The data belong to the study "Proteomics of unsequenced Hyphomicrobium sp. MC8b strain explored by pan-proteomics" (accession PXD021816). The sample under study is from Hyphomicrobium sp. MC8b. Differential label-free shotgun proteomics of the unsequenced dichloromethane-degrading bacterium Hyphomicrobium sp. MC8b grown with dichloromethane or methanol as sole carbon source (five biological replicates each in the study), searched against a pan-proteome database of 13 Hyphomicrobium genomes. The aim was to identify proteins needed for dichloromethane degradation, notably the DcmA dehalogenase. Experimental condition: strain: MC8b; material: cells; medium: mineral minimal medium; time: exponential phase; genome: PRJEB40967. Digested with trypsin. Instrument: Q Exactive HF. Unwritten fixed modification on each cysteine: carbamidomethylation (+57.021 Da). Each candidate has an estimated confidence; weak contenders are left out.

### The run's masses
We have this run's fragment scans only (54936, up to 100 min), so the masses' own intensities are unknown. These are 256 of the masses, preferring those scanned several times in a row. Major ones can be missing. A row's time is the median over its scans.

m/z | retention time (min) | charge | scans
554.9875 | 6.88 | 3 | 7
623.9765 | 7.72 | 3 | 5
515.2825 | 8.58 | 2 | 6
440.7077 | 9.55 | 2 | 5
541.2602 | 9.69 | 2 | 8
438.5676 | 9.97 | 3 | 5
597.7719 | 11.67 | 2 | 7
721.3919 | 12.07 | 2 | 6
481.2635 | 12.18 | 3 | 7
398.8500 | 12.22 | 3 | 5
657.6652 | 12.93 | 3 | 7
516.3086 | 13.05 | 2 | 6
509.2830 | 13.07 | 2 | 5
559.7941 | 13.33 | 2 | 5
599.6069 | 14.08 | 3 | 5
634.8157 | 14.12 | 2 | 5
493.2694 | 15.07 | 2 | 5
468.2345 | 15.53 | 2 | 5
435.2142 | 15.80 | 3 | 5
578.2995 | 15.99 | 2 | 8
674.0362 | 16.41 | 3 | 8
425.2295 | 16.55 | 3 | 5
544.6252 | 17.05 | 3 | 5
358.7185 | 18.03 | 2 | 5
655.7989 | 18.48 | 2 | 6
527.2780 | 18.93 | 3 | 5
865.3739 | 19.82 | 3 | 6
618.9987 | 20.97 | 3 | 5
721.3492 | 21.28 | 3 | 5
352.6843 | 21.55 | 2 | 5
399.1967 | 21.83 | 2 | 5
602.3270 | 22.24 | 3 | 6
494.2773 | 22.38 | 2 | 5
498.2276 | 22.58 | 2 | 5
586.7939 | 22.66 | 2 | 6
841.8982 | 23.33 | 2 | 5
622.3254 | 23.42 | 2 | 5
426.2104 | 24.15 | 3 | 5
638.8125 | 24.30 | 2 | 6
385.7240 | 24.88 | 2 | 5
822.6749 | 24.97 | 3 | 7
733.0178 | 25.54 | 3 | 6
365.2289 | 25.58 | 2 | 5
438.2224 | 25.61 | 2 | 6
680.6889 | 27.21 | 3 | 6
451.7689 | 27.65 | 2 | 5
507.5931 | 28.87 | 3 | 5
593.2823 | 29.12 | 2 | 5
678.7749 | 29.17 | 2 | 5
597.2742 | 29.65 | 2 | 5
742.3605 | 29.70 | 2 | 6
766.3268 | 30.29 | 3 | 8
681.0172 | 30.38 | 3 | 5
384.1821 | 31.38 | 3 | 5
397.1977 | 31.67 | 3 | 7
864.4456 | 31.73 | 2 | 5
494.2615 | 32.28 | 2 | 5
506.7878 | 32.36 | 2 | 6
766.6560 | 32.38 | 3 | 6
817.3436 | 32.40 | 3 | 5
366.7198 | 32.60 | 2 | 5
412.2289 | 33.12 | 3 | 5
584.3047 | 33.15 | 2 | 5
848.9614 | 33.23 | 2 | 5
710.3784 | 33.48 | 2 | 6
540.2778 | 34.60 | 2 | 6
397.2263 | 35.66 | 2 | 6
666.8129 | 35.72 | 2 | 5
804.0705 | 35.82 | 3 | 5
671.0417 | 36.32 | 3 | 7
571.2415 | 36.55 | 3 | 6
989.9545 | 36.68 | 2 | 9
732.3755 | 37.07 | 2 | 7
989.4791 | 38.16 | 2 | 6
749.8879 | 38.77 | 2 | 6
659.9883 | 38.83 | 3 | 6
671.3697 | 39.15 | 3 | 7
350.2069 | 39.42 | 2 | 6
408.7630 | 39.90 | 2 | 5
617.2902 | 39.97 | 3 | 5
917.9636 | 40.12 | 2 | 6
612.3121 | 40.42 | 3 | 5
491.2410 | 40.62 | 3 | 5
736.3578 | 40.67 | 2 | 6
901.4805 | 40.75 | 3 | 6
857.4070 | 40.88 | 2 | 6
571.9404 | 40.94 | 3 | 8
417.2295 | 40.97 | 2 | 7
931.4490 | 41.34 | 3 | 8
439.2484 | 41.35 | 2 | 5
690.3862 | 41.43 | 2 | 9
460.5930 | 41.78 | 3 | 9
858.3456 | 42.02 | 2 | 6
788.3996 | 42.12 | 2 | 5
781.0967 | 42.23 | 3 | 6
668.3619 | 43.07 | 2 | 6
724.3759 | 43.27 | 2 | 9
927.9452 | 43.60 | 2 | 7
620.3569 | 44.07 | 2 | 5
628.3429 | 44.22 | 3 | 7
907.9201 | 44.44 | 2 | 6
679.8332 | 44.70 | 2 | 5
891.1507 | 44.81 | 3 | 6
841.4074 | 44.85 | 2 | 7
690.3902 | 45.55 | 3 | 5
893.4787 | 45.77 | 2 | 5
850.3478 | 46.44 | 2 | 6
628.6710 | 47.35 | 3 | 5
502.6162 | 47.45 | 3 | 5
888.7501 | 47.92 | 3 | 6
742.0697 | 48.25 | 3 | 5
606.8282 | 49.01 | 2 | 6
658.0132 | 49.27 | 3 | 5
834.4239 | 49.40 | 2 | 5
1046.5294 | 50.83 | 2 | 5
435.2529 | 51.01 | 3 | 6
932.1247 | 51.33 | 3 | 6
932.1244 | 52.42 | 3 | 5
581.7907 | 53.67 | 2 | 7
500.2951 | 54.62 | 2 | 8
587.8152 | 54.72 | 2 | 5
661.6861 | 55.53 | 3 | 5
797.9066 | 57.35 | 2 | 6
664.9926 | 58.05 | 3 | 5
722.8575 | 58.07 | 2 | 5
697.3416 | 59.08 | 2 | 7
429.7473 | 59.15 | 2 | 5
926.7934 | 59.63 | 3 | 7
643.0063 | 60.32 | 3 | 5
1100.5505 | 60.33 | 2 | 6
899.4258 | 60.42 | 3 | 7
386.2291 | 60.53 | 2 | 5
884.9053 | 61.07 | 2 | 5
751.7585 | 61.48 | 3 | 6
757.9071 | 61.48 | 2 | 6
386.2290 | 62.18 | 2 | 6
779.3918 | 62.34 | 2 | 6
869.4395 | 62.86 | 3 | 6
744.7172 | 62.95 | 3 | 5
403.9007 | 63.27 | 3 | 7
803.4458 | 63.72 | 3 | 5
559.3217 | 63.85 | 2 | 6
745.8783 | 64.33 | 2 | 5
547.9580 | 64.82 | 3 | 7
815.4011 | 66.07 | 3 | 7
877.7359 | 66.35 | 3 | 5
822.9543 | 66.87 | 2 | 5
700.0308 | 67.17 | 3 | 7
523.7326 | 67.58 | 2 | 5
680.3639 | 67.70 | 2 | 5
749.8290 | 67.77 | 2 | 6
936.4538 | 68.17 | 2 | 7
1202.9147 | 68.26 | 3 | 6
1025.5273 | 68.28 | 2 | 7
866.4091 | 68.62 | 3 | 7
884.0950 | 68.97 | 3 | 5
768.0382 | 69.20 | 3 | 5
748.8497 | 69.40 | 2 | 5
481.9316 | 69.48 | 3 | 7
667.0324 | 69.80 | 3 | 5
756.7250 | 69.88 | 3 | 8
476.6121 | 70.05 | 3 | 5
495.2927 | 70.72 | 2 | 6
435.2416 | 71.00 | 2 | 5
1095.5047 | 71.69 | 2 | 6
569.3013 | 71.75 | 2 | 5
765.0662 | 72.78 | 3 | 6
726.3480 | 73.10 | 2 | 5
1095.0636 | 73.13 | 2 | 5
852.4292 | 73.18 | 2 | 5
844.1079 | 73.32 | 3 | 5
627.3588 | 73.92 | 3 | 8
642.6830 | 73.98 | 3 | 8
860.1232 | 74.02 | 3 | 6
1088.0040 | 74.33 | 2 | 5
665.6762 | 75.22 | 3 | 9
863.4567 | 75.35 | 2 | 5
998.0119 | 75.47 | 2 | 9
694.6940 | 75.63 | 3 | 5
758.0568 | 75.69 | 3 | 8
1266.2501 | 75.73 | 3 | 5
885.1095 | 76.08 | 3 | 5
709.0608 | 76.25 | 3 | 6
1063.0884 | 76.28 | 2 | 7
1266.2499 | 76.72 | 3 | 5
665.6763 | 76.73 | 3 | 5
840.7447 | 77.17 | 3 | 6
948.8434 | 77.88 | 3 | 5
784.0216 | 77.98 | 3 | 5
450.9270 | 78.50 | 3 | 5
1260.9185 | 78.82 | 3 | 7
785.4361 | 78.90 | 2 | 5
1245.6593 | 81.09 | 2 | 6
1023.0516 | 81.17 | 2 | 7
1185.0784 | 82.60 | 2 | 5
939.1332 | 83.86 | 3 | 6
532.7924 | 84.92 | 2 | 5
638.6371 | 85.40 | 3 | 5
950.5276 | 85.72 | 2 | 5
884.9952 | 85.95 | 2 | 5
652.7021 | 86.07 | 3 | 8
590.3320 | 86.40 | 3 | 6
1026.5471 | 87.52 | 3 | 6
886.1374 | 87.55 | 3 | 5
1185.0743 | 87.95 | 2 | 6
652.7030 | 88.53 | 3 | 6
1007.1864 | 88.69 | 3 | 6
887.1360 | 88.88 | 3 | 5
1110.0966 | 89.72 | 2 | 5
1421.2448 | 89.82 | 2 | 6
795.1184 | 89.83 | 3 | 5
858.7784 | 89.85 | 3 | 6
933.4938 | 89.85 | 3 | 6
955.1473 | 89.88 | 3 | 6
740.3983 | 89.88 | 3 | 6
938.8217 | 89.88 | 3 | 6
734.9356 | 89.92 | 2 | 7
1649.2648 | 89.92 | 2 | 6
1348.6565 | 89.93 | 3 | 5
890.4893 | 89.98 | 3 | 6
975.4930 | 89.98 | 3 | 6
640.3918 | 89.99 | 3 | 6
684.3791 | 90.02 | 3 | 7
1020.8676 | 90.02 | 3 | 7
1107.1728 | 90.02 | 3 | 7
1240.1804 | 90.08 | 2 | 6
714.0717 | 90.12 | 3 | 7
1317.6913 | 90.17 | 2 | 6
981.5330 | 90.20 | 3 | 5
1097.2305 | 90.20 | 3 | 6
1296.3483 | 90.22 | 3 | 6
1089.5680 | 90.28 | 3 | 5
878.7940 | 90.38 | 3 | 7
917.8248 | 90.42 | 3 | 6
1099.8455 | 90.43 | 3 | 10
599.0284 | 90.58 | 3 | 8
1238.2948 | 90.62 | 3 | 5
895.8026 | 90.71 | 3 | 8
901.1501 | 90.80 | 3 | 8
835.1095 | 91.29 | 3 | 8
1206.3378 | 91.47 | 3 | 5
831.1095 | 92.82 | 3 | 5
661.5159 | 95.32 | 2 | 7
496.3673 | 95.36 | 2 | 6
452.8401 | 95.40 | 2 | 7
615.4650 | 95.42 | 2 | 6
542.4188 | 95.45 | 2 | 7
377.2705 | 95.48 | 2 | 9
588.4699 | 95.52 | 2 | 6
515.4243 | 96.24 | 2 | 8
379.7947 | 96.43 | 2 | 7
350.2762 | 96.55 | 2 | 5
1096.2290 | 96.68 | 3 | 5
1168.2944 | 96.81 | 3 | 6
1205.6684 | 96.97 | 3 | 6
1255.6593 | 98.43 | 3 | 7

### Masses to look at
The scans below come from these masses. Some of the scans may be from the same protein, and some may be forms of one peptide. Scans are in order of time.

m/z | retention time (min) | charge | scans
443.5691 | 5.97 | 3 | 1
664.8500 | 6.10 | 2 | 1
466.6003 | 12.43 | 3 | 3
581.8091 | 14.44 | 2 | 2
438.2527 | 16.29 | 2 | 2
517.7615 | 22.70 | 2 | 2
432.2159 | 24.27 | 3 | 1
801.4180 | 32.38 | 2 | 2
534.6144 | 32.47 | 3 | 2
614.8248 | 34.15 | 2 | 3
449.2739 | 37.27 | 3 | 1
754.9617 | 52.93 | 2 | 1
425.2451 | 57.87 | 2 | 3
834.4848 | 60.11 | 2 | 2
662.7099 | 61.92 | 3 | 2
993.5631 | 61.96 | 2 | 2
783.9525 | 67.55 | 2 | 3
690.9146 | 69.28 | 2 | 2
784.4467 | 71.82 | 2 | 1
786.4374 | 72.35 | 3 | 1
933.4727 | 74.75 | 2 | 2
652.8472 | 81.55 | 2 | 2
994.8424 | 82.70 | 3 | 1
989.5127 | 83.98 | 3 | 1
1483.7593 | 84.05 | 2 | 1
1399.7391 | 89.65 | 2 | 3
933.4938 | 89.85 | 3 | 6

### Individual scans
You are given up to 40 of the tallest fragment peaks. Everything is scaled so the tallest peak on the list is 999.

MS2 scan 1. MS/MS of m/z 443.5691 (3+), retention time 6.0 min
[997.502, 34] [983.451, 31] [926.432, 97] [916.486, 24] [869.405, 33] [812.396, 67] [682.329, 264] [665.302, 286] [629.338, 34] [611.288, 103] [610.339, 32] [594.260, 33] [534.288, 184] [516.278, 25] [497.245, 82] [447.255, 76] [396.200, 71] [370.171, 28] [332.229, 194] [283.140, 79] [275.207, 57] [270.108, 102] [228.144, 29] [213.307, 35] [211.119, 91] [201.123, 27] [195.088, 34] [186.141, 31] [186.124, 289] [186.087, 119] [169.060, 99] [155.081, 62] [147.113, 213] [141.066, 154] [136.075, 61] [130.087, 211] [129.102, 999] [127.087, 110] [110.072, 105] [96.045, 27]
Sequence: ANARPGDISDGKK (confidence 99%)
Peak labels: 127.087 = PG-CO internal, 129.102 = y1-H2O, 130.087 = y1-NH3, 147.113 = y1, 155.081 = PG internal, 169.060 = b2-NH3, 186.087 = b2, 186.124 = GK internal, 201.123 = IS internal, 228.144 = AR internal, 270.108 = PGD internal, 275.207 = y2, 332.229 = y3, 396.200 = b4-NH3, 447.255 = y4, 516.278 = y5-H2O, 534.288 = y5, 629.338 = y12++, 665.302 = b7-NH3, 682.329 = b7

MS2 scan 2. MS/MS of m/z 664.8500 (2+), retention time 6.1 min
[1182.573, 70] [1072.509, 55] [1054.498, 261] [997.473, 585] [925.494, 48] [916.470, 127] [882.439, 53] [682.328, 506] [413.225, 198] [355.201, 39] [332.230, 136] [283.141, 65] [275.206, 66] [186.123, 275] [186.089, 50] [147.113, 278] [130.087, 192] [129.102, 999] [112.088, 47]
Same neutral mass as scan 1, at another charge and at about the same time. Shared peaks include scan 1's b2, b7, y1, y2 and y3.
Sequence: ANARPGDISDGKK (confidence 99%)
Peak labels: 112.088 = imm(R-NH3), 129.102 = y1-H2O, 130.087 = y1-NH3, 147.113 = y1, 186.089 = b2, 186.123 = GK internal, 275.206 = y2, 332.230 = y3, 413.225 = b4, 682.328 = b7, 882.439 = b9, 916.470 = y9, 997.473 = b10, 1054.498 = b11, 1182.573 = b12

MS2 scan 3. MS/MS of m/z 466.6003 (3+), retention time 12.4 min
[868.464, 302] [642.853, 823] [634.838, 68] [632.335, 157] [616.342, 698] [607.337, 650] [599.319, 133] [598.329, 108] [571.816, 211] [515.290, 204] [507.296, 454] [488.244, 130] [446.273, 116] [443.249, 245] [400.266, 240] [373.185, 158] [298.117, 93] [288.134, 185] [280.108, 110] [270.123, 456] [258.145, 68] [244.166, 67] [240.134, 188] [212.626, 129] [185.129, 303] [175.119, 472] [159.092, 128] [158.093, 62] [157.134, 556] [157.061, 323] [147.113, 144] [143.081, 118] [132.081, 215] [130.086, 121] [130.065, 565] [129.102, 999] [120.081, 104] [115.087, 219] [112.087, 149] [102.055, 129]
Sequence: IAAEKPRGEASLR (confidence 99%)
Peak labels: 102.055 = imm(E), 112.087 = imm(R-NH3), 115.087 = AA-CO internal, 143.081 = AA internal, 157.134 = a2, 158.093 = y1-NH3, 175.119 = y1, 185.129 = b2, 240.134 = EK-H2O internal, 258.145 = EK internal, 443.249 = y8++, 446.273 = y4, 507.296 = y9++, 571.816 = y10++, 598.329 = y11-H2O++, 607.337 = y11++, 632.335 = y6, 642.853 = y12++, 868.464 = y8-NH3

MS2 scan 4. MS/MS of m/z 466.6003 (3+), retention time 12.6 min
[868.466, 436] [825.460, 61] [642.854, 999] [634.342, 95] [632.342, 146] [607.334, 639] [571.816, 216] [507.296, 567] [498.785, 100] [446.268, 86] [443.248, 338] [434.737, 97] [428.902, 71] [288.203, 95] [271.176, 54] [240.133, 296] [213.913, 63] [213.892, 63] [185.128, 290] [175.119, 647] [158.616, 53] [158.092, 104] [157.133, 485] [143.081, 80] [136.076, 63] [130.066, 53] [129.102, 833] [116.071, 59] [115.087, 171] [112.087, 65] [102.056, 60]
Same precursor as scan 3 and at about the same time. Recurring here: that scan's y1, y4, y6, y8++, y9++, y10++, y11++ and y12++.
Sequence: IAAEKPRGEASLR (confidence 99%)
Peak labels: 102.056 = imm(E), 112.087 = imm(R-NH3), 115.087 = AA-CO internal, 143.081 = AA internal, 157.133 = a2, 158.092 = y1-NH3, 175.119 = y1, 185.128 = b2, 271.176 = y2-NH3, 288.203 = y2, 428.902 = y12+++, 434.737 = y8-NH3++, 443.248 = y8++, 446.268 = y4, 498.785 = y9-NH3++, 507.296 = y9++, 571.816 = y10++, 607.334 = y11++, 632.342 = y6, 634.342 = y12-NH3++, 642.854 = y12++, 868.466 = y8-NH3

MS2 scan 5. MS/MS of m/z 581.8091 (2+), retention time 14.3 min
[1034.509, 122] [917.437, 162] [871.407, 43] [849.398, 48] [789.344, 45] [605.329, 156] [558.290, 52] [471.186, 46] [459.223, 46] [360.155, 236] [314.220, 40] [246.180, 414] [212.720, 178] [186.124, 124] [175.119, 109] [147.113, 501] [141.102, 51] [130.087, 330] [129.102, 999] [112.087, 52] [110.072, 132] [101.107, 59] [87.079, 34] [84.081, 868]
Sequence: KGKDEPFDVK (confidence 99%)
Peak labels: 84.081 = imm(K-NH3), 101.107 = a1, 129.102 = y1-H2O, 130.087 = y1-NH3, 147.113 = y1, 186.124 = b2, 246.180 = y2, 314.220 = b3, 360.155 = PFD internal, 459.223 = b8++, 558.290 = b5, 605.329 = y5, 849.398 = y7, 917.437 = b8, 1034.509 = y9

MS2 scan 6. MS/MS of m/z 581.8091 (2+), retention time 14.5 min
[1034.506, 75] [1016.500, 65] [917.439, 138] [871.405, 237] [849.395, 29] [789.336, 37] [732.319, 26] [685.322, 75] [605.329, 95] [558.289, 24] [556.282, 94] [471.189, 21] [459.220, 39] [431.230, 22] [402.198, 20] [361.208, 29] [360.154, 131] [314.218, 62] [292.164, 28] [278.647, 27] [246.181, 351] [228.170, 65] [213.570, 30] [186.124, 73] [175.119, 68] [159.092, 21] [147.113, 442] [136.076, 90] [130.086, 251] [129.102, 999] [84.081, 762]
Same precursor as scan 5 and at about the same time. Shared peaks include that scan's b5, b8, b8++, y1, y2, y5, y7 and y9.
Sequence: KGKDEPFDVK (confidence 99%)
Peak labels: 84.081 = imm(K-NH3), 129.102 = y1-H2O, 130.086 = y1-NH3, 147.113 = y1, 186.124 = b2, 228.170 = y2-H2O, 246.181 = y2, 314.218 = b3, 360.154 = PFD internal, 361.208 = y3, 459.220 = b8++, 558.289 = b5, 605.329 = y5, 849.395 = y7, 917.439 = b8, 1016.500 = b9, 1034.506 = y9

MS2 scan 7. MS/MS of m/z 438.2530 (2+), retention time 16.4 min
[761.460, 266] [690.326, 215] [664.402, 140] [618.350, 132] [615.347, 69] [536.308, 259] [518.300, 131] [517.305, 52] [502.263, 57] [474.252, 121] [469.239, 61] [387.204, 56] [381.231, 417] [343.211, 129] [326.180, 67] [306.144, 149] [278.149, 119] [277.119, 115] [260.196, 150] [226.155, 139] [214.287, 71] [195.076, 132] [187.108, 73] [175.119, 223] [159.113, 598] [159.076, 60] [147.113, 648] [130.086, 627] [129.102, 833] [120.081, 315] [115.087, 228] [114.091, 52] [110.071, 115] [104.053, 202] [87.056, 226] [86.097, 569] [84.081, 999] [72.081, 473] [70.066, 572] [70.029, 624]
Sequence: NPKEFLK (confidence 99%)
Peak labels: 70.066 = imm(P), 84.081 = imm(K-NH3), 86.097 = imm(L/I), 87.056 = a1, 120.081 = imm(F), 129.102 = y1-H2O, 130.086 = y1-NH3, 147.113 = y1, 195.076 = b2-NH3, 226.155 = PK internal, 260.196 = y2, 277.119 = EF internal, 381.231 = y6++, 469.239 = b4, 502.263 = PKEF internal, 518.300 = y4-H2O, 536.308 = y4, 615.347 = PKEFL internal, 664.402 = y5, 761.460 = y6

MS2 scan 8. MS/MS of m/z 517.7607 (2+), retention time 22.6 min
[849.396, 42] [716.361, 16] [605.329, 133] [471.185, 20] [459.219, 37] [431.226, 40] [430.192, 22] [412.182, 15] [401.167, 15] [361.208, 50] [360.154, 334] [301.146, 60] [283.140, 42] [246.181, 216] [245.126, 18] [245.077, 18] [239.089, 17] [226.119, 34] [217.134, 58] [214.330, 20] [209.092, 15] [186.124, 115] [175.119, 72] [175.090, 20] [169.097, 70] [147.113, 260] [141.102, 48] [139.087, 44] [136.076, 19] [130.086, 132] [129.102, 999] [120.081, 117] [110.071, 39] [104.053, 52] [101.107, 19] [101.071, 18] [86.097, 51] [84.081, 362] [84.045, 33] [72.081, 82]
Relative to scan 5, this peptide measures about 128.10 Da lighter. Shared peaks include scan 5's y1, y2, y5 and y7. Moved by the same mass: scan 5's b3 to 186.124 (b2 here), b5 to 430.192 (b4 here).
Sequence: GKDEPFDVK (confidence 99%)
Peak labels: 72.081 = imm(V), 84.045 = imm(E-H2O), 84.081 = imm(K-NH3), 101.107 = imm(K), 120.081 = imm(F), 129.102 = y1-H2O, 130.086 = y1-NH3, 147.113 = y1, 169.097 = b2-NH3, 186.124 = b2, 246.181 = y2, 283.140 = b3-H2O, 360.154 = PFD internal, 361.208 = y3, 412.182 = b4-H2O, 430.192 = b4, 459.219 = PFDV internal, 605.329 = y5, 716.361 = y6-H2O, 849.396 = y7

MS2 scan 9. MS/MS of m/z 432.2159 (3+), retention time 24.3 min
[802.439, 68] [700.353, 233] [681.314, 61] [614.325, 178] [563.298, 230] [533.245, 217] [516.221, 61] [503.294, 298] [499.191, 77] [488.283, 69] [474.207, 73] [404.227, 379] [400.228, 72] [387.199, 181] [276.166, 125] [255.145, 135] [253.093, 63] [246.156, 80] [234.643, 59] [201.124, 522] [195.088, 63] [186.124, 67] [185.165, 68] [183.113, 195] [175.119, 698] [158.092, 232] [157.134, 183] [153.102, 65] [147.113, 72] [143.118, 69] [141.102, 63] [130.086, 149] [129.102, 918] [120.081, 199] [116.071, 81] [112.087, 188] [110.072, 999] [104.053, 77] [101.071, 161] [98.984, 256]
Sequence: NFRDMQVQTR (confidence 95%)
Peak labels: 101.071 = imm(Q), 104.053 = imm(M), 112.087 = imm(R-NH3), 120.081 = imm(F), 158.092 = y1-NH3, 175.119 = y1, 276.166 = y2, 387.199 = y3-NH3, 404.227 = y3, 503.294 = y4, 516.221 = b4-NH3, 533.245 = b4, 614.325 = y5-NH3

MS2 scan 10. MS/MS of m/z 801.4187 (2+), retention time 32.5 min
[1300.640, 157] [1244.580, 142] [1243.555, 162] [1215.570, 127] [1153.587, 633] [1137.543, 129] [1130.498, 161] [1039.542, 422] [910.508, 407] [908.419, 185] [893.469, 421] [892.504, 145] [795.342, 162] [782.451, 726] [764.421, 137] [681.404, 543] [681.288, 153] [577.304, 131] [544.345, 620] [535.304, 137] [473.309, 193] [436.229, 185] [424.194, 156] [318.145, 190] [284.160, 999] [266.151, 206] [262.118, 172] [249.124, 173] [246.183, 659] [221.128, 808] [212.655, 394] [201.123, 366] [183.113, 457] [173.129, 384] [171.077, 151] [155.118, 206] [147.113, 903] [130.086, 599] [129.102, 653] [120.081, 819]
Sequence: ISTFNEQTHANLVK (confidence 85%)
Peak labels: 120.081 = imm(F), 129.102 = y1-H2O, 130.086 = y1-NH3, 147.113 = y1, 173.129 = a2, 183.113 = b2-H2O, 201.123 = b2, 221.128 = TF-CO internal, 246.183 = y2, 249.124 = TF internal, 262.118 = FN internal, 284.160 = b3-H2O, 424.194 = THAN internal, 436.229 = HANL internal, 473.309 = y4, 544.345 = y5, 577.304 = y10++, 681.404 = y6, 782.451 = y7, 892.504 = y8-H2O, 893.469 = y8-NH3, 910.508 = y8, 1039.542 = y9, 1153.587 = y10, 1215.570 = a11, 1243.555 = b11, 1300.640 = y11

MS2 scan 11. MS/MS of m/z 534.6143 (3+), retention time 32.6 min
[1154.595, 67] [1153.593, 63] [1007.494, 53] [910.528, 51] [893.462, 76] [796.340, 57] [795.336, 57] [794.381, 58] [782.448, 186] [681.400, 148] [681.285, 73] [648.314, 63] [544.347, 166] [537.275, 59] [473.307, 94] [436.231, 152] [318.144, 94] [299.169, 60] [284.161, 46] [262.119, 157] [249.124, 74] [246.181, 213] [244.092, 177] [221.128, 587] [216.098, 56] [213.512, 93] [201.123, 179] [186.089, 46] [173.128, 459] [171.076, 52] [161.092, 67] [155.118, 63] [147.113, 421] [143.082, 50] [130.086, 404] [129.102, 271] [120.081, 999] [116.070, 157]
The same neutral mass as scan 10, at another charge and at about the same time. Recurring here: scan 10's b2, y1, y2, y4, y5, y6, y7 and y10.
Sequence: ISTFNEQTHANLVK (confidence 85%)
Peak labels: 120.081 = imm(F), 129.102 = y1-H2O, 130.086 = y1-NH3, 147.113 = y1, 173.128 = a2, 186.089 = AN internal, 201.123 = b2, 216.098 = NE-CO internal, 221.128 = TF-CO internal, 244.092 = NE internal, 246.181 = y2, 249.124 = TF internal, 262.119 = FN internal, 284.161 = b3-H2O, 299.169 = ANL internal, 436.231 = HANL internal, 473.307 = y4, 544.347 = y5, 681.400 = y6, 782.448 = y7, 1153.593 = y10, 1154.595 = y10 isotope

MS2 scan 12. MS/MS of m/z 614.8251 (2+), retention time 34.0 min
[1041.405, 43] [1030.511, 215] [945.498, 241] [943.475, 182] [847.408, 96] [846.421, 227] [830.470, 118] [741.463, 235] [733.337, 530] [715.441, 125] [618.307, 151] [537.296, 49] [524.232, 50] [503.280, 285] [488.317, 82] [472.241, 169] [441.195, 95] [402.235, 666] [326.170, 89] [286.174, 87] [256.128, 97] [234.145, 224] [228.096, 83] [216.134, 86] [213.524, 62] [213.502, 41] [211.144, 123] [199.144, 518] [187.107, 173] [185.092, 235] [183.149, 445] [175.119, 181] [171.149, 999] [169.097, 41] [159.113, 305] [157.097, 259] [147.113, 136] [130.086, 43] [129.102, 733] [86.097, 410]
Sequence: VVSPIDDTP(ox)AAK (confidence 30%)
Peak labels: 86.097 = imm(L/I), 129.102 = y1-H2O, 130.086 = y1-NH3, 147.113 = y1, 157.097 = SP-CO internal, 159.113 = VS-CO internal, 169.097 = VS-H2O internal, 171.149 = a2, 183.149 = PI-CO internal, 185.092 = SP internal, 187.107 = VS internal, 199.144 = b2, 211.144 = PI internal, 256.128 = P(ox)AA internal, 286.174 = b3, 326.170 = PID internal, 402.235 = y4, 441.195 = PIDD internal, 472.241 = y9++, 503.280 = y5, 618.307 = y6, 733.337 = y7, 846.421 = y8, 943.475 = y9, 1030.511 = y10

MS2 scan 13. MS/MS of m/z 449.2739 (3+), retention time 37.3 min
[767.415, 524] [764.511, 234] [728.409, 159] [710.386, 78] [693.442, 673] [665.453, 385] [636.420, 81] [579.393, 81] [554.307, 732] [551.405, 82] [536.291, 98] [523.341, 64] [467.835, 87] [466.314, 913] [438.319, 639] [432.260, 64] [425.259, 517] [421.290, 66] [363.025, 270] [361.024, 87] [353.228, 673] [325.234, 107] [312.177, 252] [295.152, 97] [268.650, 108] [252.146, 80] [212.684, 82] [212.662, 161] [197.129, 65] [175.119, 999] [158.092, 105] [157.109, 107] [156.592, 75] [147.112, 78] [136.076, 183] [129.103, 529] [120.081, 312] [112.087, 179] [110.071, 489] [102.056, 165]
Sequence: RPVILGGVELHR (confidence 99%)
Peak labels: 102.056 = imm(E), 110.071 = imm(H), 112.087 = imm(R-NH3), 156.592 = y2++, 157.109 = y1-H2O, 158.092 = y1-NH3, 175.119 = y1, 197.129 = PV internal, 268.650 = y4-H2O++, 295.152 = y2-NH3, 312.177 = y2, 325.234 = a3, 353.228 = b3, 425.259 = y3, 438.319 = a4, 466.314 = b4, 536.291 = y4-H2O, 551.405 = a5, 554.307 = y4, 579.393 = b5, 636.420 = b6, 693.442 = b7, 710.386 = y6, 767.415 = y7

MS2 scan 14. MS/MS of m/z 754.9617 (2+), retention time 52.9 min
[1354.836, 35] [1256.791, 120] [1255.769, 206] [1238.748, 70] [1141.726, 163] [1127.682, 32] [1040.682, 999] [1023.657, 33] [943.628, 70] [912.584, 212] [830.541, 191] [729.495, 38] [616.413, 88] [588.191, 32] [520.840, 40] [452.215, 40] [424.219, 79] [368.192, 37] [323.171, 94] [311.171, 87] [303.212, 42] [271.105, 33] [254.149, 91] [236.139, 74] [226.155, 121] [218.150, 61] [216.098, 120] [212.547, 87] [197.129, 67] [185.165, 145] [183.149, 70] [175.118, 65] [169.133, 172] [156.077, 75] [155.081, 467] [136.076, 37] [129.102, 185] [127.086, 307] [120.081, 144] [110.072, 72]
Sequence: GPVNTPITLTVVR(me)K (confidence 40%)
Peak labels: 127.086 = a2, 129.102 = y1-H2O, 155.081 = b2, 169.133 = PV-CO internal, 197.129 = PV internal, 216.098 = NT internal, 226.155 = a3, 236.139 = b3-H2O, 254.149 = b3, 311.171 = PVN internal, 368.192 = b4, 452.215 = b5-NH3, 520.840 = y9++, 616.413 = y5, 729.495 = y6, 830.541 = y7, 943.628 = y8, 1023.657 = y9-NH3, 1040.682 = y9, 1141.726 = y10, 1238.748 = y11-NH3, 1255.769 = y11, 1354.836 = y12

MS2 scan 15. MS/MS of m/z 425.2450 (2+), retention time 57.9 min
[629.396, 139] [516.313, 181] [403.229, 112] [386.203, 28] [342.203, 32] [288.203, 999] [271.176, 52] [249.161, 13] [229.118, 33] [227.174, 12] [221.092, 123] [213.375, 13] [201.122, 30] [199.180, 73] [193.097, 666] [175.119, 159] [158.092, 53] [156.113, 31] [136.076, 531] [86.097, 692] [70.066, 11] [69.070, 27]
Sequence: GYIIDLR (confidence 99%)
Peak labels: 86.097 = imm(L/I), 136.076 = imm(Y), 158.092 = y1-NH3, 175.119 = y1, 193.097 = a2, 199.180 = II-CO internal, 201.122 = ID-CO internal, 221.092 = b2, 227.174 = II internal, 229.118 = ID internal, 271.176 = y2-NH3, 288.203 = y2, 342.203 = IID internal, 386.203 = y3-NH3, 403.229 = y3, 516.313 = y4, 629.396 = y5

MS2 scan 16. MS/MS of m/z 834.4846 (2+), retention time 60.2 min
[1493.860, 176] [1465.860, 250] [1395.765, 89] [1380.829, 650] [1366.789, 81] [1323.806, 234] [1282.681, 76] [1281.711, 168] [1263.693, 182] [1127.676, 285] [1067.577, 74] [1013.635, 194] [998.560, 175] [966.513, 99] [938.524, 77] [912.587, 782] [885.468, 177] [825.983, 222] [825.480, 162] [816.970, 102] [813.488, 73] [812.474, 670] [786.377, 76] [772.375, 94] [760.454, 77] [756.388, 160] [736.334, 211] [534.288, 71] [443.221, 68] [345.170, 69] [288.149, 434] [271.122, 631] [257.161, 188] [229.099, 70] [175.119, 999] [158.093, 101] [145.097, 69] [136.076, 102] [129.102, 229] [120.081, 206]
Sequence: unidentified

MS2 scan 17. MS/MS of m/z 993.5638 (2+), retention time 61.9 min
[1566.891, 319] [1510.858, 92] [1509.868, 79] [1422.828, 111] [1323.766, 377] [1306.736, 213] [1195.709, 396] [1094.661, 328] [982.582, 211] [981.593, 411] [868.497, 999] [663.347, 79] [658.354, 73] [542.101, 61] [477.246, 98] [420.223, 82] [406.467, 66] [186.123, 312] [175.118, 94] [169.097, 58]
Sequence: SFGKGSVQTIIPLGANGAIR (confidence 99%)
Peak labels: 175.118 = y1, 186.123 = GK internal, 420.223 = b4, 477.246 = b5, 658.354 = y7, 663.347 = b7, 868.497 = y9, 981.593 = y10, 1094.661 = y11, 1195.709 = y12, 1306.736 = y13-NH3, 1323.766 = y13, 1422.828 = y14, 1509.868 = y15, 1566.891 = y16

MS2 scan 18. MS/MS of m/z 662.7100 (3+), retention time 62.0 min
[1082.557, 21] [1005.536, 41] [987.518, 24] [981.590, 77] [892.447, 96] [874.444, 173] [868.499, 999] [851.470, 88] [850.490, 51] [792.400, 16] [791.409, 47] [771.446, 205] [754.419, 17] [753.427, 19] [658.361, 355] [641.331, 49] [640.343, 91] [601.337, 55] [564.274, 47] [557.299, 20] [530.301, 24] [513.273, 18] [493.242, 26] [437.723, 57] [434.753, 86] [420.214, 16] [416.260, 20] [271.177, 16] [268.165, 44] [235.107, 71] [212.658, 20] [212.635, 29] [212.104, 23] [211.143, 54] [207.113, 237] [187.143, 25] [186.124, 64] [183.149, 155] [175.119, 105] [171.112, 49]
Same neutral mass as scan 17, at another charge and at about the same time. Recurring here: scan 17's y1, y7, y9 and y10.
Sequence: SFGKGSVQTIIPLGANGAIR (confidence 99%)
Peak labels: 171.112 = LG internal, 175.119 = y1, 183.149 = IP-CO internal, 186.124 = GK internal, 207.113 = a2, 211.143 = IP internal, 235.107 = b2, 268.165 = PLG internal, 271.177 = y2-NH3, 416.260 = y4, 434.753 = y9++, 437.723 = b9-H2O++, 513.273 = y5-NH3, 530.301 = y5, 564.274 = b6, 601.337 = y6, 641.331 = y7-NH3, 658.361 = y7, 754.419 = y8-NH3, 771.446 = y8, 791.409 = b8, 851.470 = y9-NH3, 868.499 = y9, 874.444 = b9-H2O, 892.447 = b9, 981.590 = y10, 987.518 = b10-H2O, 1005.536 = b10

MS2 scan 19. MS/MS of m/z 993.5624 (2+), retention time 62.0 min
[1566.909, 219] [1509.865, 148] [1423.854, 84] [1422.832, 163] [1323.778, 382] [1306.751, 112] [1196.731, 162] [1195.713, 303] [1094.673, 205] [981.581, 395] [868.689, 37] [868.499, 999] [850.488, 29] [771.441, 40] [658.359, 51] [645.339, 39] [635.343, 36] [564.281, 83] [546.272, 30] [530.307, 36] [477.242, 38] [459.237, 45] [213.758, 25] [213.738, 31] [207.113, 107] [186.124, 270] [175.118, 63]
Same neutral mass as scan 18, at another charge and at about the same time. The peaks in common include scan 18's b6, y1, y5, y7, y8, y9 and y10.
Sequence: SFGKGSVQTIIPLGANGAIR (confidence 99%)
Peak labels: 175.118 = y1, 186.124 = GK internal, 207.113 = a2, 459.237 = b5-H2O, 477.242 = b5, 530.307 = y5, 546.272 = b6-H2O, 564.281 = b6, 645.339 = b7-H2O, 658.359 = y7, 771.441 = y8, 868.499 = y9, 981.581 = y10, 1094.673 = y11, 1195.713 = y12, 1306.751 = y13-NH3, 1323.778 = y13, 1422.832 = y14, 1509.865 = y15, 1566.909 = y16

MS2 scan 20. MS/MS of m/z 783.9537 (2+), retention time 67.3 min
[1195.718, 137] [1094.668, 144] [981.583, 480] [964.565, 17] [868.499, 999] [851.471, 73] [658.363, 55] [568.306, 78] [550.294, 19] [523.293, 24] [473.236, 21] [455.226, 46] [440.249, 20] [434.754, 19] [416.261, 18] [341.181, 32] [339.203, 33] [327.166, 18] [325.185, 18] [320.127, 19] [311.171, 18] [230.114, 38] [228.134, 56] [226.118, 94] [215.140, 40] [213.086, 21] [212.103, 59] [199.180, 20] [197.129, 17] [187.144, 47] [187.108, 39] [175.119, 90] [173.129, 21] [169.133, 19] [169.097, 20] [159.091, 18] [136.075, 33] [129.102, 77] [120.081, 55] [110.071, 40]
Compared with scan 18, the neutral mass is about 419.22 Da lighter. Shared peaks include that scan's y1, y4, y7, y9, y9++ and y10. Shifted by that mass: that scan's b9 to 473.236 (b5 here).
Sequence: GSVQTIIPLGANGAIR (confidence 90%)
Peak labels: 169.097 = SV-H2O internal, 175.119 = y1, 187.108 = SV internal, 187.144 = TI-CO internal, 197.129 = TI-H2O internal, 212.103 = QT-H2O internal, 215.140 = TI internal, 226.118 = b3-H2O, 228.134 = VQ internal, 230.114 = QT internal, 339.203 = PLGA internal, 416.261 = y4, 434.754 = y9++, 455.226 = b5-H2O, 473.236 = b5, 568.306 = b6-H2O, 658.363 = y7, 851.471 = y9-NH3, 868.499 = y9, 964.565 = y10-NH3, 981.583 = y10, 1094.668 = y11, 1195.718 = y12

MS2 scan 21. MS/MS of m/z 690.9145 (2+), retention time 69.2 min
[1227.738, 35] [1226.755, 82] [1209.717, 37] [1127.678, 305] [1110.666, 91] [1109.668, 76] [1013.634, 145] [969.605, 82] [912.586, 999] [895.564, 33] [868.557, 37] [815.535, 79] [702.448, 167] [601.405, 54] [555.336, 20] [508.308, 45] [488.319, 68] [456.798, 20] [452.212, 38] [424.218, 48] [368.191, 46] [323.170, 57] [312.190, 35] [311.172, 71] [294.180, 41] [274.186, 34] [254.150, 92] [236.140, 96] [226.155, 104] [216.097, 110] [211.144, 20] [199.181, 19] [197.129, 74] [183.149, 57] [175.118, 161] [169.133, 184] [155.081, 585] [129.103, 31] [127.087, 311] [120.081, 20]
Sequence: unidentified

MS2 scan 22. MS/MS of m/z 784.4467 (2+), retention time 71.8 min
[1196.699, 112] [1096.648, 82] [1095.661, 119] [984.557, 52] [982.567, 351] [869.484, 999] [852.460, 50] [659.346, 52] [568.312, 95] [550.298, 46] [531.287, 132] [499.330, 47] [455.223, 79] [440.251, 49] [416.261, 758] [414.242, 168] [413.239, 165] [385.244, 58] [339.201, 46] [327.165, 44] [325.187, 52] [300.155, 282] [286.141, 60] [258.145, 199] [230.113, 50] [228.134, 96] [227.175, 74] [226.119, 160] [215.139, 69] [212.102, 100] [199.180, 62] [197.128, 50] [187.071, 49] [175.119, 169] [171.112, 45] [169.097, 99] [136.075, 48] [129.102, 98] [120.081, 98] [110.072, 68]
Compared with scan 20, this peptide measures about 0.99 Da heavier. The peaks in common include scan 20's y1 and y4. Shifted by that mass: that scan's y7 to 659.346, y9 to 869.484, y10 to 982.567, y12 to 1196.699.
Sequence: GSVQTIIPLGAN(deam)GAIR (confidence 99%)
Peak labels: 171.112 = LG internal, 175.119 = y1, 187.071 = AN(deam) internal, 197.128 = TI-H2O internal, 199.180 = II-CO internal, 212.102 = QT-H2O internal, 215.139 = TI internal, 226.119 = b3-H2O, 227.175 = II internal, 228.134 = VQ internal, 230.113 = QT internal, 339.201 = PLGA internal, 416.261 = y4, 455.223 = b5-H2O, 531.287 = y5, 568.312 = b6-H2O, 659.346 = y7, 852.460 = y9-NH3, 869.484 = y9, 982.567 = y10, 1196.699 = y12

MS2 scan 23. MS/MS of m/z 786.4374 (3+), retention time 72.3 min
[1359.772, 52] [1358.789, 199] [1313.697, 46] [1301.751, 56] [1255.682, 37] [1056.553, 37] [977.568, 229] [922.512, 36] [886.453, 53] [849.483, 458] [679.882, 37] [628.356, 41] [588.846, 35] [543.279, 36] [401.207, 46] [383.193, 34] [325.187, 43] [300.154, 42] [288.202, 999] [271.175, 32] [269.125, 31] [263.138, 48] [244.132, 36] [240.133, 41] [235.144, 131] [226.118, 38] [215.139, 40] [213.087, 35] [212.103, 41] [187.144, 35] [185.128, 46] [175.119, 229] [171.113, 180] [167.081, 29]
Sequence: AVETLDKQ(deam)IGPNIKGYIIDLR (confidence 95%)
Peak labels: 171.113 = b2, 175.119 = y1, 187.144 = TL-CO internal, 212.103 = PN internal, 215.139 = TL internal, 269.125 = GPN internal, 271.175 = y2-NH3, 288.202 = y2, 300.154 = b3, 325.187 = PNI internal, 383.193 = b4-H2O, 401.207 = b4, 679.882 = y12++, 849.483 = y7, 886.453 = b8, 922.512 = y16++, 977.568 = y8, 1056.553 = b10, 1301.751 = y11, 1358.789 = y12

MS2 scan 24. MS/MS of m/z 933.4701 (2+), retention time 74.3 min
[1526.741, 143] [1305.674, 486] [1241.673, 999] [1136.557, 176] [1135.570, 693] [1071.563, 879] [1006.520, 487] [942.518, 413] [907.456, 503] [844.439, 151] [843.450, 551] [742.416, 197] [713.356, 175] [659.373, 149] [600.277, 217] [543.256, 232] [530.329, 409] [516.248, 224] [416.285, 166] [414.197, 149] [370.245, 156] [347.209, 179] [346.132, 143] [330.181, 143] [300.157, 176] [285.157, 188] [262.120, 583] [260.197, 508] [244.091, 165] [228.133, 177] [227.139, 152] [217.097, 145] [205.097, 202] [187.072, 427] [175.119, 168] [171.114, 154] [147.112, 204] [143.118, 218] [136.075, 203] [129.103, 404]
Sequence: GEFGGLGIEVTM(ox)ENGVIK (confidence 99%)
Peak labels: 129.103 = y1-H2O, 147.112 = y1, 187.072 = b2, 228.133 = GGL internal, 260.197 = y2, 262.120 = FGG internal, 285.157 = GGLG internal, 300.157 = GIE internal, 416.285 = y4, 530.329 = y5, 543.256 = b6-H2O, 600.277 = b7-H2O, 659.373 = y6, 713.356 = b8-H2O, 907.456 = y8, 1006.520 = y9, 1071.563 = y10-CH4SO, 1135.570 = y10, 1241.673 = y12-CH4SO, 1305.674 = y12

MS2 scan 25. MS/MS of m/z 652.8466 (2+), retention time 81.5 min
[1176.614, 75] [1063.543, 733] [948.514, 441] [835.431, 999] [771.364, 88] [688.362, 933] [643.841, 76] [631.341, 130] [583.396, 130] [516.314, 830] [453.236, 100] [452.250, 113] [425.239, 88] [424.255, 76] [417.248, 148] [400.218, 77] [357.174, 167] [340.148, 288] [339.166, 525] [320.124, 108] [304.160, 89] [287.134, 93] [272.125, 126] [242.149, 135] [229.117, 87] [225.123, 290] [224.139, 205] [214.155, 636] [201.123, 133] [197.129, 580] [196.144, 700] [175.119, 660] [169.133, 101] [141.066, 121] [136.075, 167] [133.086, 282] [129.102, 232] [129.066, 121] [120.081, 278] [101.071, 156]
Sequence: QLDLFGDVLER (confidence 99%)
Peak labels: 101.071 = a1, 120.081 = imm(F), 175.119 = y1, 201.123 = LD-CO internal, 214.155 = a2, 224.139 = b2-H2O, 225.123 = b2-NH3, 229.117 = LD internal, 242.149 = b2, 272.125 = GDV internal, 287.134 = y2-NH3, 304.160 = y2, 320.124 = FGD internal, 339.166 = b3-H2O, 340.148 = b3-NH3, 357.174 = b3, 400.218 = y3-NH3, 417.248 = y3, 452.250 = b4-H2O, 453.236 = b4-NH3, 516.314 = y4, 631.341 = y5, 643.841 = precursor-H2O++, 688.362 = y6, 771.364 = b7-H2O, 835.431 = y7, 948.514 = y8, 1063.543 = y9, 1176.614 = y10

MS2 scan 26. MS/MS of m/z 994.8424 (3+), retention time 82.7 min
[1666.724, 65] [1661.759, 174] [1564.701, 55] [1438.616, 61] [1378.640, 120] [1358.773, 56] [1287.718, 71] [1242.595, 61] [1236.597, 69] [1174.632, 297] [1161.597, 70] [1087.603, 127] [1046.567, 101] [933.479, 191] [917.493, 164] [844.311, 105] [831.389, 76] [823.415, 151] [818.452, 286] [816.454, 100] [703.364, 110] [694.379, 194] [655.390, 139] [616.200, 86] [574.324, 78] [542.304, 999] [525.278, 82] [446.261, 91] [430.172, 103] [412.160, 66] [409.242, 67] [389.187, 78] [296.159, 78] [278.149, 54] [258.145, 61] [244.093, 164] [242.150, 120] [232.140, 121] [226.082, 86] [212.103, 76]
Sequence: AGLM(ox)ANDLITHLDNEAISGLTLEQAVEK (confidence 90%)
Peak labels: 242.150 = b3, 258.145 = y2-H2O, 389.187 = b4, 446.261 = y4, 574.324 = y5, 703.364 = y6, 816.454 = y7, 917.493 = y8, 1087.603 = y10, 1174.632 = y11, 1287.718 = y12, 1358.773 = y13

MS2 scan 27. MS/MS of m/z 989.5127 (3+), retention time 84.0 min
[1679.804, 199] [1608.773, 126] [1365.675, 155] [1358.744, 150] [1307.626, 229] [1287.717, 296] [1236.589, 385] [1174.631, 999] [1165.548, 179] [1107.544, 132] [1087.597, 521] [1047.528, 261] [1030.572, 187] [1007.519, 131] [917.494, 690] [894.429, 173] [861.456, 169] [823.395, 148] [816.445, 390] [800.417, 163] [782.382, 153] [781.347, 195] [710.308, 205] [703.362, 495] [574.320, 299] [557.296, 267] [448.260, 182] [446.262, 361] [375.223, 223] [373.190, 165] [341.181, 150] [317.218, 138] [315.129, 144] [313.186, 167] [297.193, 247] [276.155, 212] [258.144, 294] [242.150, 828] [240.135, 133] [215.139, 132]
Compared with scan 26, this peptide measures about 15.99 Da lighter. Recurring here: scan 26's y5, y6, y7, y8, y10, y11, y12 and y13. Moved by the same mass: that scan's b4 to 373.190.
Sequence: AGLMANDLITHLDNEAISGLTLEQAVEK (confidence 99%)
Peak labels: 215.139 = IT internal, 242.150 = b3, 258.144 = y2-H2O, 276.155 = y2, 315.129 = NEA internal, 373.190 = b4, 375.223 = y3, 446.262 = y4, 557.296 = y5-NH3, 574.320 = y5, 703.362 = y6, 816.445 = y7, 917.494 = y8, 1030.572 = y9, 1087.597 = y10, 1174.631 = y11, 1287.717 = y12, 1358.744 = y13, 1365.675 = b13, 1608.773 = b15, 1679.804 = b16

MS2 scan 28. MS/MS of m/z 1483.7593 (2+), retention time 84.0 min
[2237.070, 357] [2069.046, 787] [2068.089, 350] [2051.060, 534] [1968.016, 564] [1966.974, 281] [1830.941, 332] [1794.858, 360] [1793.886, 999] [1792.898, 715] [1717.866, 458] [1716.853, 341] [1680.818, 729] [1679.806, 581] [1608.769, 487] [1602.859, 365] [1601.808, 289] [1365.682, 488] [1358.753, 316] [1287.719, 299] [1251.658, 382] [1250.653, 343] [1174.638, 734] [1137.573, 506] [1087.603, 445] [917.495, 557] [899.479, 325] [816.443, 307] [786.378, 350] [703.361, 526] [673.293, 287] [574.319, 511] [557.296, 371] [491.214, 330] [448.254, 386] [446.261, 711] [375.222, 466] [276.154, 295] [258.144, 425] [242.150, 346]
Same neutral mass as scan 27, in a different charge state and at about the same time. Recurring here: that scan's y5, y6, y7, y8, y10, y11, y12 and y13.
Sequence: AGLMANDLITHLDNEAISGLTLEQAVEK (confidence 99%)
Peak labels: 242.150 = b3, 258.144 = y2-H2O, 276.154 = y2, 375.222 = y3, 446.261 = y4, 557.296 = y5-NH3, 574.319 = y5, 673.293 = b7, 703.361 = y6, 786.378 = b8, 816.443 = y7, 899.479 = b9, 917.495 = y8, 1087.603 = y10, 1137.573 = b11, 1174.638 = y11, 1250.653 = b12, 1251.658 = b12 isotope, 1287.719 = y12, 1358.753 = y13, 1365.682 = b13, 1601.808 = y15, 1608.769 = b15, 1679.806 = b16, 1680.818 = b16 isotope, 1716.853 = y16, 1717.866 = y16 isotope, 1792.898 = b17, 1966.974 = y18, 2051.060 = y19-NH3, 2068.089 = y19

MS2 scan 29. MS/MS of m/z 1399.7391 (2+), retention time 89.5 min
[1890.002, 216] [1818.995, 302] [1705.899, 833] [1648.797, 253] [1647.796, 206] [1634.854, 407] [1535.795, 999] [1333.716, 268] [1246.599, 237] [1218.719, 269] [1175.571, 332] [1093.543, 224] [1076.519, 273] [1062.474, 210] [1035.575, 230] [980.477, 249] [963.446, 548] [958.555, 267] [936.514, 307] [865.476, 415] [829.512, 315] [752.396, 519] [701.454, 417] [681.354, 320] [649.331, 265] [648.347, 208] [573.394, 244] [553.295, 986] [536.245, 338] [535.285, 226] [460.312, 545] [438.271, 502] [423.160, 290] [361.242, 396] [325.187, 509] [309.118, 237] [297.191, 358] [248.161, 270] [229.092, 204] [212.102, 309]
Sequence: NNPGGLLDQAIAVSDDFLEQGAIVLTK (confidence 99%)
Peak labels: 212.102 = NP internal, 229.092 = b2, 248.161 = y2, 309.118 = b3-NH3, 325.187 = PGGL internal, 361.242 = y3, 423.160 = b5-NH3, 438.271 = PGGLL internal, 460.312 = y4, 536.245 = b6-NH3, 553.295 = PGGLLD internal, 573.394 = y5, 648.347 = b7-H2O, 649.331 = b7-NH3, 701.454 = y7, 829.512 = y8, 936.514 = y18-H2O++, 958.555 = y9, 963.446 = b10-NH3, 980.477 = b10, 1076.519 = b11-NH3, 1093.543 = b11, 1218.719 = y11, 1333.716 = y12, 1535.795 = y14, 1634.854 = y15, 1705.899 = y16, 1818.995 = y17, 1890.002 = y18

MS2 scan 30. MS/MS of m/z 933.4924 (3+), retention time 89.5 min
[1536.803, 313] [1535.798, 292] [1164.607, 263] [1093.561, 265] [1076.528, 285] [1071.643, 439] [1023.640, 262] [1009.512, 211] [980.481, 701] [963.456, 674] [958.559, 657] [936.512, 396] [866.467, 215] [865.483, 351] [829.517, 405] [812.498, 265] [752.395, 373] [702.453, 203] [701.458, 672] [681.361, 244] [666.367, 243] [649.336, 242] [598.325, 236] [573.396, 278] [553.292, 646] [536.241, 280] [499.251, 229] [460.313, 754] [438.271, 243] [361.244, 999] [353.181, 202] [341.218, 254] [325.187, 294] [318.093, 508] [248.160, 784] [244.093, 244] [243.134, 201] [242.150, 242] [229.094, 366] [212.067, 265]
The same neutral mass as scan 29, in a different charge state and at about the same time. The peaks in common include that scan's y2, y3, y4, y5, y7, y8, y9 and y14.
Sequence: NNPGGLLDQAIAVSDDFLEQGAIVLTK (confidence 99%)
Peak labels: 212.067 = b2-NH3, 229.094 = b2, 242.150 = GAI internal, 243.134 = LE internal, 244.093 = DQ internal, 248.160 = y2, 318.093 = SDD internal, 325.187 = PGGL internal, 341.218 = GGLL internal, 361.244 = y3, 438.271 = PGGLL internal, 460.313 = y4, 536.241 = b6-NH3, 573.396 = y5, 649.336 = b7-NH3, 666.367 = b7, 701.458 = y7, 812.498 = y8-NH3, 829.517 = y8, 936.512 = y18-H2O++, 958.559 = y9, 963.456 = b10-NH3, 980.481 = b10, 1071.643 = y10, 1076.528 = b11-NH3, 1093.561 = b11, 1164.607 = b12, 1535.798 = y14, 1536.803 = y14 isotope

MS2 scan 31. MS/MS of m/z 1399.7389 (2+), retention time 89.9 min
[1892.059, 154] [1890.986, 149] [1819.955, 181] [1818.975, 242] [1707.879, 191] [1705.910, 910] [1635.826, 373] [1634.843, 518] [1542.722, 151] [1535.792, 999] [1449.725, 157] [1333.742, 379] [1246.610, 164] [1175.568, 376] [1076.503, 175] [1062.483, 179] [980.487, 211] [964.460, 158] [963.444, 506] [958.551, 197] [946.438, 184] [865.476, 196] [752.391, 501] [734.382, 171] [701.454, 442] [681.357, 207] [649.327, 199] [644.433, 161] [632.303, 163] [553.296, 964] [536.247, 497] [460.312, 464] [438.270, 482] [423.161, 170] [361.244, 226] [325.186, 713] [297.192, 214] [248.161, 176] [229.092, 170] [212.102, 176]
Same precursor as scan 29 and at about the same time. The peaks in common include scan 29's y4, y7, y9, y12, y14, y15, y16 and y17.
Sequence: NNPGGLLDQAIAVSDDFLEQGAIVLTK (confidence 90%)
Peak labels: 212.102 = NP internal, 229.092 = b2, 248.161 = y2, 325.186 = PGGL internal, 361.244 = y3, 423.161 = b5-NH3, 438.270 = PGGLL internal, 460.312 = y4, 536.247 = b6-NH3, 553.296 = PGGLLD internal, 644.433 = y6, 649.327 = b7-NH3, 701.454 = y7, 958.551 = y9, 963.444 = b10-NH3, 980.487 = b10, 1333.742 = y12, 1535.792 = y14, 1634.843 = y15, 1705.910 = y16, 1818.975 = y17

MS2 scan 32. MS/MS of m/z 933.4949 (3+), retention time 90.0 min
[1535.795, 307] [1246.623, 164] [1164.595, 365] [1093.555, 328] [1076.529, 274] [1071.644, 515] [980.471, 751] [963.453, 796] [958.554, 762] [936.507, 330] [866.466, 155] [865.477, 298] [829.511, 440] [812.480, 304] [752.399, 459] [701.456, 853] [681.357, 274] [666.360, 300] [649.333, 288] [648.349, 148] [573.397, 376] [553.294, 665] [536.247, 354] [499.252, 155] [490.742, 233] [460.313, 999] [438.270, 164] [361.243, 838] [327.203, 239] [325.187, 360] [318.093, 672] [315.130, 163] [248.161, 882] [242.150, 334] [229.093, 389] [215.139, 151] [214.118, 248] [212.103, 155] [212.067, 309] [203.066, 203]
Same neutral mass as scan 31, in a different charge state and at about the same time. Shared peaks include scan 31's b2, b10, y2, y3, y4, y7, y9 and y14.
Sequence: NNPGGLLDQAIAVSDDFLEQGAIVLTK (confidence 99%)
Peak labels: 203.066 = SD internal, 212.067 = b2-NH3, 212.103 = NP internal, 215.139 = LT internal, 229.093 = b2, 242.150 = GAI internal, 248.161 = y2, 315.130 = DQA internal, 318.093 = SDD internal, 325.187 = PGGL internal, 361.243 = y3, 438.270 = PGGLL internal, 460.313 = y4, 536.247 = b6-NH3, 553.294 = PGGLLD internal, 573.397 = y5, 648.349 = b7-H2O, 649.333 = b7-NH3, 666.360 = b7, 701.456 = y7, 812.480 = y8-NH3, 829.511 = y8, 936.507 = y18-H2O++, 958.554 = y9, 963.453 = b10-NH3, 980.471 = b10, 1071.644 = y10, 1076.529 = b11-NH3, 1093.555 = b11, 1164.595 = b12, 1246.623 = b13-NH3, 1535.795 = y14

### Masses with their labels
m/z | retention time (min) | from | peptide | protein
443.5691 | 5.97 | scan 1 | ANARPGDISDGKK | C-terminal processing peptidase-3. Serine peptidase. MEROPS family S41A (A0A1I7NU60)
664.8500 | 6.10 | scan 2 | ANARPGDISDGKK | C-terminal processing peptidase-3. Serine peptidase. MEROPS family S41A (A0A1I7NU60)
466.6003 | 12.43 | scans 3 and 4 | IAAEKPRGEASLR | C-terminal processing peptidase-3. Serine peptidase. MEROPS family S41A (A0A1I7NU60)
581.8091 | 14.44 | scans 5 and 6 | KGKDEPFDVK | C-terminal processing peptidase-3. Serine peptidase. MEROPS family S41A (A0A1I7NU60)
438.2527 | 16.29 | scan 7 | NPKEFLK | 2-keto-4-pentenoate hydratase/2-oxohepta-3-ene-1,7-dioic acid hydratase (Catechol pathway) (A0A1I7NQ31)
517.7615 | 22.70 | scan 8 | GKDEPFDVK | C-terminal processing peptidase-3. Serine peptidase. MEROPS family S41A (A0A1I7NU60)
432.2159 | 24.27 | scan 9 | NFRDMQVQTR | C-terminal processing peptidase-3. Serine peptidase. MEROPS family S41A (A0A1I7NU60)
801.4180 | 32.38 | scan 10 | ISTFNEQTHANLVK | -
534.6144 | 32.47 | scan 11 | ISTFNEQTHANLVK | -
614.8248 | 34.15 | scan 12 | VVSPIDDTP(ox)AAK (only a guess) | C-terminal processing peptidase-3. Serine peptidase. MEROPS family S41A (A0A1I7NU60), if the peptide is right
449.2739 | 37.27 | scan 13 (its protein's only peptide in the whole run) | RPVILGGVELHR | Indolepyruvate decarboxylase (A0A1I7NUC7) (rests on one peptide)
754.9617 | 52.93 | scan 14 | GPVNTPITLTVVR(me)K (only a guess) | a variant or close relative of C-terminal processing peptidase-3. Serine peptidase. MEROPS family S41A (A0A1I7NU60), if the peptide is right
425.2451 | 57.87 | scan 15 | GYIIDLR | C-terminal processing peptidase-3. Serine peptidase. MEROPS family S41A (A0A1I7NU60)
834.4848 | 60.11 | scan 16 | no label | -
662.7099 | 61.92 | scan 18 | SFGKGSVQTIIPLGANGAIR | C-terminal processing peptidase-3. Serine peptidase. MEROPS family S41A (A0A1I7NU60)
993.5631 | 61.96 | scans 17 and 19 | SFGKGSVQTIIPLGANGAIR | C-terminal processing peptidase-3. Serine peptidase. MEROPS family S41A (A0A1I7NU60)
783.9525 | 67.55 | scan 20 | GSVQTIIPLGANGAIR | C-terminal processing peptidase-3. Serine peptidase. MEROPS family S41A (A0A1I7NU60)
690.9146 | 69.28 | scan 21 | no label | -
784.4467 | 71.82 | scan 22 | GSVQTIIPLGAN(deam)GAIR | C-terminal processing peptidase-3. Serine peptidase. MEROPS family S41A (A0A1I7NU60)
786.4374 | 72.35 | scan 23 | AVETLDKQ(deam)IGPNIKGYIIDLR | C-terminal processing peptidase-3. Serine peptidase. MEROPS family S41A (A0A1I7NU60)
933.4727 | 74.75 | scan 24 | GEFGGLGIEVTM(ox)ENGVIK | C-terminal processing peptidase-3. Serine peptidase. MEROPS family S41A (A0A1I7NU60)
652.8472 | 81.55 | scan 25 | QLDLFGDVLER | C-terminal processing peptidase-3. Serine peptidase. MEROPS family S41A (A0A1I7NU60)
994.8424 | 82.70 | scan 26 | AGLM(ox)ANDLITHLDNEAISGLTLEQAVEK | C-terminal processing peptidase-3. Serine peptidase. MEROPS family S41A (A0A1I7NU60)
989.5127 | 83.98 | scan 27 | AGLMANDLITHLDNEAISGLTLEQAVEK | C-terminal processing peptidase-3. Serine peptidase. MEROPS family S41A (A0A1I7NU60)
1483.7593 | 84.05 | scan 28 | AGLMANDLITHLDNEAISGLTLEQAVEK | C-terminal processing peptidase-3. Serine peptidase. MEROPS family S41A (A0A1I7NU60)
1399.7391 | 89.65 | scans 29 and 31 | NNPGGLLDQAIAVSDDFLEQGAIVLTK | C-terminal processing peptidase-3. Serine peptidase. MEROPS family S41A (A0A1I7NU60)
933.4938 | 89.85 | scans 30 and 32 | NNPGGLLDQAIAVSDDFLEQGAIVLTK | C-terminal processing peptidase-3. Serine peptidase. MEROPS family S41A (A0A1I7NU60)

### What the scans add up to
- Scans 1, 2, 3, 4, 5, 6, 8, 9, 15, 17, 18, 19, 20, 22, 23, 24, 25, 26, 27, 28, 29, 30, 31 and 32: 13 peptides of C-terminal processing peptidase-3. Serine peptidase. MEROPS family S41A (SAMN04488557_3628, A0A1I7NU60, Hyphomicrobium facile). These scans cover residues 43-53, 90-117, 130-157, 173-182, 220-267, 277-289, 322-341 and 378-390 of its 476 residues. Scans 12 and 14 may belong here too.